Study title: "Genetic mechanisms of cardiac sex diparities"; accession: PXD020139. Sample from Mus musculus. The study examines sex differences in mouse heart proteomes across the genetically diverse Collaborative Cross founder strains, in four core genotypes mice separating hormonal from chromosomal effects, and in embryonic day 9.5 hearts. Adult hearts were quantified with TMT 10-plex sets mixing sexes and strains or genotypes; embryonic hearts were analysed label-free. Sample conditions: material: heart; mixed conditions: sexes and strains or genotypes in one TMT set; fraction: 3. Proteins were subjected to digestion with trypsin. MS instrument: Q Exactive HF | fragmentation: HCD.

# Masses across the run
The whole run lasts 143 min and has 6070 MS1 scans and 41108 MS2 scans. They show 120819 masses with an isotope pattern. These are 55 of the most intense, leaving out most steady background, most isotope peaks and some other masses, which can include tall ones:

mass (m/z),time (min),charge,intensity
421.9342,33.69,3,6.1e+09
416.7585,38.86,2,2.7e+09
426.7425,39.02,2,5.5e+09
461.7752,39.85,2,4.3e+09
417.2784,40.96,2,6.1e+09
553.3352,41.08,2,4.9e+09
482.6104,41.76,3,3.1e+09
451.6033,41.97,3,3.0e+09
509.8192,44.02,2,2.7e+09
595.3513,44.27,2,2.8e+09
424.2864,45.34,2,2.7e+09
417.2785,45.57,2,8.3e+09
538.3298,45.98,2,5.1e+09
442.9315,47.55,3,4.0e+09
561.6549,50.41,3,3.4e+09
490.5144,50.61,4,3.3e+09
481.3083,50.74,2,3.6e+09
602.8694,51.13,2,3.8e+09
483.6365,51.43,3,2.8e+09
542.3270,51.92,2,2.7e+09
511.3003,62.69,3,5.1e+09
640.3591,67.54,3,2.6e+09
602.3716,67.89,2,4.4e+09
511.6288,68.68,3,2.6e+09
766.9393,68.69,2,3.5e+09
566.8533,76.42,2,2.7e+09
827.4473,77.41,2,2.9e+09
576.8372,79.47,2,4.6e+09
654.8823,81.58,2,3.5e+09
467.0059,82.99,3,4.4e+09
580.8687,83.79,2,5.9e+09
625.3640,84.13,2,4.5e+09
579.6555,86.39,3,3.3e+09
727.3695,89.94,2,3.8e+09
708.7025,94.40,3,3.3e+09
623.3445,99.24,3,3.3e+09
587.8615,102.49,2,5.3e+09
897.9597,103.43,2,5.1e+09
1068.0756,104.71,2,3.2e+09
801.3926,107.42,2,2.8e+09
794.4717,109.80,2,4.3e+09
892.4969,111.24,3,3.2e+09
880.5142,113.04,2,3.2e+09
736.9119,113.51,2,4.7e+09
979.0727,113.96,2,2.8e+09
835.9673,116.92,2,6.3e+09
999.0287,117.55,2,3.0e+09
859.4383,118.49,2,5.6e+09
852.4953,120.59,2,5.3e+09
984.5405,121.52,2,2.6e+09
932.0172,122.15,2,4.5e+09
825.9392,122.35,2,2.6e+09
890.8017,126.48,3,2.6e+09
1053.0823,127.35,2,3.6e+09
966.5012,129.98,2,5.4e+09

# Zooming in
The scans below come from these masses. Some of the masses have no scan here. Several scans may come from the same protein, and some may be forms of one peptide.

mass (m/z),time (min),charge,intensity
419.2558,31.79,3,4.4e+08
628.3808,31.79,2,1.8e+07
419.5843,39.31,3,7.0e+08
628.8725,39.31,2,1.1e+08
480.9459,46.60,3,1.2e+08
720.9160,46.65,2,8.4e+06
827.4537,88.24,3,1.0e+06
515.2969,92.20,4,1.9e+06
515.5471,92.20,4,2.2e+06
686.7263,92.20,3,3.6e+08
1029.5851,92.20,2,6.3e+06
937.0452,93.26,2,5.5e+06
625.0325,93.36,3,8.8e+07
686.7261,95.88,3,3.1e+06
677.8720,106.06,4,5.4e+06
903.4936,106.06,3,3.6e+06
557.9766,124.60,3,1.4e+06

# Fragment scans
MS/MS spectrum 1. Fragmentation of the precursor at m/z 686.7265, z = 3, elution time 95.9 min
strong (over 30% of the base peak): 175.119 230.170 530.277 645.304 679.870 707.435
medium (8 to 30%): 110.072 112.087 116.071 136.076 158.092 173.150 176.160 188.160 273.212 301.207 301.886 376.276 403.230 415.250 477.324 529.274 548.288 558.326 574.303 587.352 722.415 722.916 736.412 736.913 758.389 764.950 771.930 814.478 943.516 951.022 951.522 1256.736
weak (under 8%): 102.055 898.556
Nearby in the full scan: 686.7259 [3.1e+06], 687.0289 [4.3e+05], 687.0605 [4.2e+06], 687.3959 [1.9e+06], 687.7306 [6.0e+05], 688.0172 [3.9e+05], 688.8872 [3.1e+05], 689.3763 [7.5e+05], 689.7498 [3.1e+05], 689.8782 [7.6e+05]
Annotated peaks: 175.119 (y1), 403.230 (y3), 587.352 (y5), 814.478 (y7), 943.516 (y8), 707.435 (y10++), 764.950 (y11++), 301.207 (b1), 415.250 (b2), 530.277 (b3), 645.304 (b4), 758.389 (b5), 558.326 (b6++), 679.870 (b8++), 736.412 (b9++), 771.930 (b10++), 158.092 (y1-NH3), 273.212 (a1), 102.055 (imm. E), 112.087 (imm. R-NH3), 230.170 (whole tag), 736.913 (b9++ isotope)
Putative peptide: (tmt)-ANDDLK(tmt)ENIAIVER - high

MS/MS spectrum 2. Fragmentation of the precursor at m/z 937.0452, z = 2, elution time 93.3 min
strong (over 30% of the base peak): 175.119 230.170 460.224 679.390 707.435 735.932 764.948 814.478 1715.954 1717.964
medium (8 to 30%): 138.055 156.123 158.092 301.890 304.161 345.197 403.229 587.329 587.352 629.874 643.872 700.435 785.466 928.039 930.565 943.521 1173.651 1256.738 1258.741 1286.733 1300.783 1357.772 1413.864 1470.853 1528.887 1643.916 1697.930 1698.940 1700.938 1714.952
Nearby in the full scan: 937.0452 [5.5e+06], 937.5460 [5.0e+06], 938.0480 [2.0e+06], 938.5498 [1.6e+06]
Against scan 1, this peptide measures about 185.08 Da lighter. The peaks in common include scan 1's y1, y3, y5, y7, y8, y10++ and y11++. Moved by the same mass, divided by the ion's charge: that scan's b3 to 345.197 (b1 here), b4 to 460.224 (b2 here), b8++ to 587.329 (b6++ here), b9++ to 643.872 (b7++ here), b10++ to 679.390 (b8++ here).
Annotated peaks: 175.119 (y1), 304.161 (y2), 403.229 (y3), 587.352 (y5), 700.435 (y6), 814.478 (y7), 943.521 (y8), 1300.783 (y9), 1413.864 (y10), 707.435 (y10++), 1528.887 (y11), 764.948 (y11++), 345.197 (b1), 460.224 (b2), 930.565 (b4), 1173.651 (b6), 587.329 (b6++), 1286.733 (b7), 643.872 (b7++), 1357.772 (b8), 679.390 (b8++), 1470.853 (b9), 735.932 (b9++), 785.466 (b10++), 158.092 (y1-NH3), 1258.741 (a7), 928.039 (precursor-H2O++), 230.170 (whole tag)
Putative peptide: (tmt)-DDLK(tmt)ENIAIVER - high

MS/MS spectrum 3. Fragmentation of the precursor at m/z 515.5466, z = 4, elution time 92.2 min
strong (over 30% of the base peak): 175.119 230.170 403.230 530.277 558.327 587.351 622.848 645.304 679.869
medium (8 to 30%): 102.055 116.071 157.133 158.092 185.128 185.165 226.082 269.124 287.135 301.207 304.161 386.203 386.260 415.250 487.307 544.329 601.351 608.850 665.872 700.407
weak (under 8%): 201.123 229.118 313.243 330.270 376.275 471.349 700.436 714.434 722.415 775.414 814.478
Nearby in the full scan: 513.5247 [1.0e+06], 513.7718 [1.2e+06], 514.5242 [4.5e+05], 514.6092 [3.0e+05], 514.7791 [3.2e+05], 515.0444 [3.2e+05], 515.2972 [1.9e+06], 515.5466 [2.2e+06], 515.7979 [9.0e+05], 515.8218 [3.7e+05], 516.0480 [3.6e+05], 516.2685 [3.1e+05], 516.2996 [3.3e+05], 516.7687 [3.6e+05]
Annotated peaks: 175.119 (y1), 304.161 (y2), 403.230 (y3), 587.351 (y5), 700.436 (y6), 814.478 (y7), 301.207 (b1), 415.250 (b2), 530.277 (b3), 645.304 (b4), 558.327 (b6++), 622.848 (b7++), 679.869 (b8++), 158.092 (y1-NH3), 287.135 (y2-NH3), 386.203 (y3-NH3), 157.133 (IA-CO internal), 185.128 (IA internal), 201.123 (DL-CO internal), 229.118 (DL internal), 471.349 (LK(tmt) internal), 487.307 (K(tmt)E internal), 601.351 (K(tmt)EN internal), 714.434 (LK(tmt)EN internal), 102.055 (imm. E), 230.170 (whole tag)
Putative peptide: (tmt)-ANDDLK(tmt)ENIAIVER selected as M+1 - high

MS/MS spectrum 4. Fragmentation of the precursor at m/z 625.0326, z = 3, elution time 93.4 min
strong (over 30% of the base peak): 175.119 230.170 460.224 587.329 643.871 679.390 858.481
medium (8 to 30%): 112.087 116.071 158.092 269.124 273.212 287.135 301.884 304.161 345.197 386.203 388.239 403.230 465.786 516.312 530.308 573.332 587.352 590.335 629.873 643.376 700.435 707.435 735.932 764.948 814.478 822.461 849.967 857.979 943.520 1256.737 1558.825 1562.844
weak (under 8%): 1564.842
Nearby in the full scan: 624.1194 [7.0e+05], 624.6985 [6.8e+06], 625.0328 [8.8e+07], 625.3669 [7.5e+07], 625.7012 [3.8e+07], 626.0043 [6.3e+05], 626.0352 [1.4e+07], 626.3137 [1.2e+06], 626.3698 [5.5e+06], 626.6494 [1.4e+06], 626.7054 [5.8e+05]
The same neutral mass as scan 2, in a different charge state and at about the same time. Shared peaks include that scan's y2, y3, y5, y6, y7, y8, y10++ and y11++.
Annotated peaks: 175.119 (y1), 304.161 (y2), 403.230 (y3), 516.312 (y4), 587.352 (y5), 700.435 (y6), 814.478 (y7), 943.520 (y8), 707.435 (y10++), 764.948 (y11++), 345.197 (b1), 460.224 (b2), 465.786 (b4++), 530.308 (b5++), 587.329 (b6++), 643.871 (b7++), 679.390 (b8++), 735.932 (b9++), 158.092 (y1-NH3), 287.135 (y2-NH3), 386.203 (y3-NH3), 112.087 (imm. R-NH3), 230.170 (whole tag)
Putative peptide: (tmt)-DDLK(tmt)ENIAIVER - high

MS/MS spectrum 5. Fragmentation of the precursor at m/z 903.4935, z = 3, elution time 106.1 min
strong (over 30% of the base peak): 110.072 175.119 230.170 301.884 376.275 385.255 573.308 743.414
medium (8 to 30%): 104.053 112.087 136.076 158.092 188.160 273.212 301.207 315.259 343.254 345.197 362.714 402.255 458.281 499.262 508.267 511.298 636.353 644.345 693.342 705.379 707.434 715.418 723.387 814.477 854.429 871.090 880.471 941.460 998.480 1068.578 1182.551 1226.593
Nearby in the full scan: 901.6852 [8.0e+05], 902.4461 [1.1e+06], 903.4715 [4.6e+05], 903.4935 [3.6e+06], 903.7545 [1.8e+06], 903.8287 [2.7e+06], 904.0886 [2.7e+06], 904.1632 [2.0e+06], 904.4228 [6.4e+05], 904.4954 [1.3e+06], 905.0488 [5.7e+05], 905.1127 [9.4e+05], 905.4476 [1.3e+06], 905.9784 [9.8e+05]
Compared with scan 1, the neutral mass is about 650.30 Da heavier. The peaks in common include scan 1's y1, y7 and y10++.
Annotated peaks: 175.119 (y1), 814.477 (y7), 707.434 (y10++), 1068.578 (y17++), 343.254 (b1), 458.281 (b2), 573.308 (b3), 644.345 (b4), 743.414 (b5), 880.471 (b6), 158.092 (y1-NH3), 315.259 (a1), 715.418 (a5), 110.072 (imm. H), 112.087 (imm. R-NH3), 230.170 (whole tag)
Putative peptide: (tmt)-LDDAVHANDDLK(tmt)ENIAIVER - fairly high

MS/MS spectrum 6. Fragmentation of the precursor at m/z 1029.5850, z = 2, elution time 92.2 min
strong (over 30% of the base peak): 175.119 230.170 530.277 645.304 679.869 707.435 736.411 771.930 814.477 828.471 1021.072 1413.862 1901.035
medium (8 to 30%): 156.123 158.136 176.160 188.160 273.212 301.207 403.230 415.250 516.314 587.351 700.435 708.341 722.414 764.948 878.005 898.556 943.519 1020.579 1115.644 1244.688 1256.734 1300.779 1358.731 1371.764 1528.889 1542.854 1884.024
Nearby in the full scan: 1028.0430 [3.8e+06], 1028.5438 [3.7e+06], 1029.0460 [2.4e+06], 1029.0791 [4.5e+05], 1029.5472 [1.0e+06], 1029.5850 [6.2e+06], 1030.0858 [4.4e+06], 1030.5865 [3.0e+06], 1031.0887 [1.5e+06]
Same neutral mass as scan 1, in a different charge state, but 4 min earlier. Shared peaks include scan 1's b10++, y1, y3, y5, y7, y8, y10++ and y11++.
Annotated peaks: 175.119 (y1), 403.230 (y3), 516.314 (y4), 587.351 (y5), 700.435 (y6), 814.477 (y7), 943.519 (y8), 1300.779 (y9), 1413.862 (y10), 707.435 (y10++), 1528.889 (y11), 764.948 (y11++), 301.207 (b1), 415.250 (b2), 530.277 (b3), 645.304 (b4), 1115.644 (b6), 1244.688 (b7), 1358.731 (b8), 679.869 (b8++), 736.411 (b9++), 1542.854 (b10), 771.930 (b10++), 828.471 (b11++), 878.005 (b12++), 273.212 (a1), 1020.579 (precursor-H2O++), 1021.072 (precursor-NH3++), 230.170 (whole tag)
Putative peptide: (tmt)-ANDDLK(tmt)ENIAIVER - high

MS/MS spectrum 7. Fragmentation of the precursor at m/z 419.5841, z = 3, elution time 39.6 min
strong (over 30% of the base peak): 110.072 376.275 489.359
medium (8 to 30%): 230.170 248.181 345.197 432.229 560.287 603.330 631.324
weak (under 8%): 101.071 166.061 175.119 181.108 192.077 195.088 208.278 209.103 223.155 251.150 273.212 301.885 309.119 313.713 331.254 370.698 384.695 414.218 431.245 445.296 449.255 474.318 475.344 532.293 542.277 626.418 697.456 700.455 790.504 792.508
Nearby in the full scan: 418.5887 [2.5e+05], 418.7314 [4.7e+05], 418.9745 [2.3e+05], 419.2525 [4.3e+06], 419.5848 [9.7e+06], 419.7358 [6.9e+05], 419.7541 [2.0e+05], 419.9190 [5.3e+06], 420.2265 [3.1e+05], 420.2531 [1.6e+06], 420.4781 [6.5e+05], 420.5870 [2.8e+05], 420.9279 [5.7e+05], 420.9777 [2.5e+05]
Annotated peaks: 376.275 (y1), 489.359 (y2), 626.418 (y3), 313.713 (y3++), 697.456 (y4), 345.197 (b1), 432.229 (b2), 560.287 (b3), 631.324 (b4), 384.695 (b5++), 414.218 (b2-H2O), 542.277 (b3-H2O), 532.293 (a3), 603.330 (a4), 181.108 (AH-CO internal), 209.103 (AH internal), 223.155 (HL-CO internal), 251.150 (HL internal), 101.071 (imm. Q), 110.072 (imm. H), 230.170 (whole tag)
Putative peptide: (tmt)-N(deam)SQAHLK(tmt) - high

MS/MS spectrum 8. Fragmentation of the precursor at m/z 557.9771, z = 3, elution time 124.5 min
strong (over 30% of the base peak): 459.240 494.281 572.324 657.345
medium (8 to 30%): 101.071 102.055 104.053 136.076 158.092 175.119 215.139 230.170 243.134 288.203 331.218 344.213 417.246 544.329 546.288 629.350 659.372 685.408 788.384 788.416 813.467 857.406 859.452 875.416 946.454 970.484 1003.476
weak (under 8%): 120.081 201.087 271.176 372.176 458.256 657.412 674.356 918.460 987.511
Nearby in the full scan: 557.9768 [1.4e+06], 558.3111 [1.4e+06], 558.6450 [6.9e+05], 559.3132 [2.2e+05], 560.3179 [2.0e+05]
Annotated peaks: 175.119 (y1), 288.203 (y2), 417.246 (y3), 546.288 (y4), 659.372 (y5), 788.416 (y6), 859.452 (y7), 987.511 (y8), 344.213 (b1), 459.240 (b2), 572.324 (b3), 685.408 (b4), 813.467 (b5), 158.092 (y1-NH3), 271.176 (y2-NH3), 970.484 (y8-NH3), 544.329 (a3), 657.412 (a4), 201.087 (AE internal), 215.139 (EL-CO internal), 243.134 (EL internal), 372.176 (ELE internal), 101.071 (imm. Q), 102.055 (imm. E), 230.170 (whole tag)
Putative peptide: (tmt)-NN(deam)LLQAELEELR - high

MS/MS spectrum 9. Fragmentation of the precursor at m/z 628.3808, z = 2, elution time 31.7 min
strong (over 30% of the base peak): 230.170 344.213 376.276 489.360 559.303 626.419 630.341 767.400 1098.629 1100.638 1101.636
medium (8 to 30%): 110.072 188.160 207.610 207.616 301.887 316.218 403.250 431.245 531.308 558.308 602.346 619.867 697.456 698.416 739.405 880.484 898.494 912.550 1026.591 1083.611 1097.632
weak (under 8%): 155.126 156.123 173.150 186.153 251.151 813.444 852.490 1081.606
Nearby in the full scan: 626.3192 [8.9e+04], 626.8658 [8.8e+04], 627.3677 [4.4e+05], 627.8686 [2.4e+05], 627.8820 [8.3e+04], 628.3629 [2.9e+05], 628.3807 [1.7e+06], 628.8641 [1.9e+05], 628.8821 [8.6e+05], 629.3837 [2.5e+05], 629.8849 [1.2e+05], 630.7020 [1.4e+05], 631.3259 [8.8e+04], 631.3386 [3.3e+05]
Relative to scan 7, the neutral mass is about 0.98 Da lighter. Shared peaks include that scan's y1, y2, y3 and y4. Shifted by that mass: scan 7's b1 to 344.213, b2 to 431.245, b3 to 559.303, b4 to 630.341.
Annotated peaks: 376.276 (y1), 489.360 (y2), 626.419 (y3), 697.456 (y4), 912.550 (y6), 344.213 (b1), 431.245 (b2), 559.303 (b3), 630.341 (b4), 767.400 (b5), 880.484 (b6), 316.218 (a1), 403.250 (a2), 531.308 (a3), 602.346 (a4), 739.405 (a5), 852.490 (a6), 619.867 (precursor-NH3++), 251.151 (HL internal), 110.072 (imm. H), 230.170 (whole tag)
Putative peptide: (tmt)-NSQAHLK(tmt) - high

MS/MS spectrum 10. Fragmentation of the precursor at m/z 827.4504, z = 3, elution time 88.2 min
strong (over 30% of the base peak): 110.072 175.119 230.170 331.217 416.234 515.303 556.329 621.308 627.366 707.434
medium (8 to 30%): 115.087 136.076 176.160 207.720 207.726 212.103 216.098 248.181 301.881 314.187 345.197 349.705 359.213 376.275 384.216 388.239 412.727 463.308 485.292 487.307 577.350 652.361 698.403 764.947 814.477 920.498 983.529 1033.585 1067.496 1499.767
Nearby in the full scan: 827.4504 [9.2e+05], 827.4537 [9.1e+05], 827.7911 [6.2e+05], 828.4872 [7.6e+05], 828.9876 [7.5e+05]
Against scan 5, this peptide measures about 228.13 Da lighter. The peaks in common include scan 5's y1, y7 and y10++.
Annotated peaks: 175.119 (y1), 814.477 (y7), 707.434 (y10++), 764.947 (y11++), 983.529 (y15++), 345.197 (b1), 416.234 (b2), 515.303 (b3), 652.361 (b4), 1067.496 (b8), 388.239 (a2), 487.307 (a3), 110.072 (imm. H), 230.170 (whole tag)
Putative peptide: (tmt)-DAVHANDDLK(tmt)ENIAIVER - fairly high

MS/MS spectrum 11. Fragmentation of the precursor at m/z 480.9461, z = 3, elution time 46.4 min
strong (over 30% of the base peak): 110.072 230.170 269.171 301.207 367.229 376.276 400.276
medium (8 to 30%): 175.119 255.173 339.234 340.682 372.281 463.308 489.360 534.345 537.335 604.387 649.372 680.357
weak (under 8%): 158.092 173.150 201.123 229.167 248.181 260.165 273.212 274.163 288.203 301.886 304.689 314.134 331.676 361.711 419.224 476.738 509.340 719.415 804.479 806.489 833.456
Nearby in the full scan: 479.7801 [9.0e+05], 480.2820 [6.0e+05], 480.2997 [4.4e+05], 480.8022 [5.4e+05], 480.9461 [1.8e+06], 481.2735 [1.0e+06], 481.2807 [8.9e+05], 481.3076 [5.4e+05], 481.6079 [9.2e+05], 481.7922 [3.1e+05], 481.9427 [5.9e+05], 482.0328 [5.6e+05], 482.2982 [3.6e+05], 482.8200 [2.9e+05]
Annotated peaks: 376.276 (y1), 489.360 (y2), 604.387 (y3), 719.415 (y4), 833.456 (y5), 301.207 (b1), 400.276 (b2), 537.335 (b3), 269.171 (b3++), 304.689 (b4++), 361.711 (b5++), 419.224 (b6++), 476.738 (b7++), 260.165 (b3-H2O++), 273.212 (a1), 372.281 (a2), 509.340 (a3), 110.072 (imm. H), 230.170 (whole tag)
Putative peptide: (tmt)-AVHANDDLK(tmt) - high

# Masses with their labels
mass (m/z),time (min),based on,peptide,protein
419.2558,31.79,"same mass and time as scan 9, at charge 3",(tmt)-NSQAHLK(tmt),Myh6
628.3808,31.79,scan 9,(tmt)-NSQAHLK(tmt),Myh6
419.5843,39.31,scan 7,(tmt)-N(deam)SQAHLK(tmt),Myh6
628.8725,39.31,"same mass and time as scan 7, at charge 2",(tmt)-N(deam)SQAHLK(tmt),Myh6
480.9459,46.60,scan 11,(tmt)-AVHANDDLK(tmt),Myh6
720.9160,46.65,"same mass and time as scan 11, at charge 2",(tmt)-AVHANDDLK(tmt),Myh6
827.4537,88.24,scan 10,(tmt)-DAVHANDDLK(tmt)ENIAIVER,Myh6
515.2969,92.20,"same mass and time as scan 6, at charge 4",(tmt)-ANDDLK(tmt)ENIAIVER,Myh6 (or a close relative)
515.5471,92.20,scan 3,(tmt)-ANDDLK(tmt)ENIAIVER selected as M+1,Myh6 (or a close relative)
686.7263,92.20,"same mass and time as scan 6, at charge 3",(tmt)-ANDDLK(tmt)ENIAIVER,Myh6 (or a close relative)
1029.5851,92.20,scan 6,(tmt)-ANDDLK(tmt)ENIAIVER,Myh6 (or a close relative)
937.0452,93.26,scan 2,(tmt)-DDLK(tmt)ENIAIVER,Myh6 (or a close relative)
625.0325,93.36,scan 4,(tmt)-DDLK(tmt)ENIAIVER,Myh6 (or a close relative)
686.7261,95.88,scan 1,(tmt)-ANDDLK(tmt)ENIAIVER,Myh6 (or a close relative)
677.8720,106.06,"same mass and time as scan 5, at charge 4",(tmt)-LDDAVHANDDLK(tmt)ENIAIVER,Myh6
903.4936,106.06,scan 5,(tmt)-LDDAVHANDDLK(tmt)ENIAIVER,Myh6
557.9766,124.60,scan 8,(tmt)-NN(deam)LLQAELEELR,Myh6 (or a close relative)

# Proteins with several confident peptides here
- Scans 1, 2, 3, 4, 5, 6, 7, 8, 9, 10 and 11: 7 peptides of Myosin-6 (Myh6, Q02566). These scans cover residues 1647-1653, 1659-1678 and 1680-1691 of its 1938 residues. 3 of the peptides could also come from a close relative.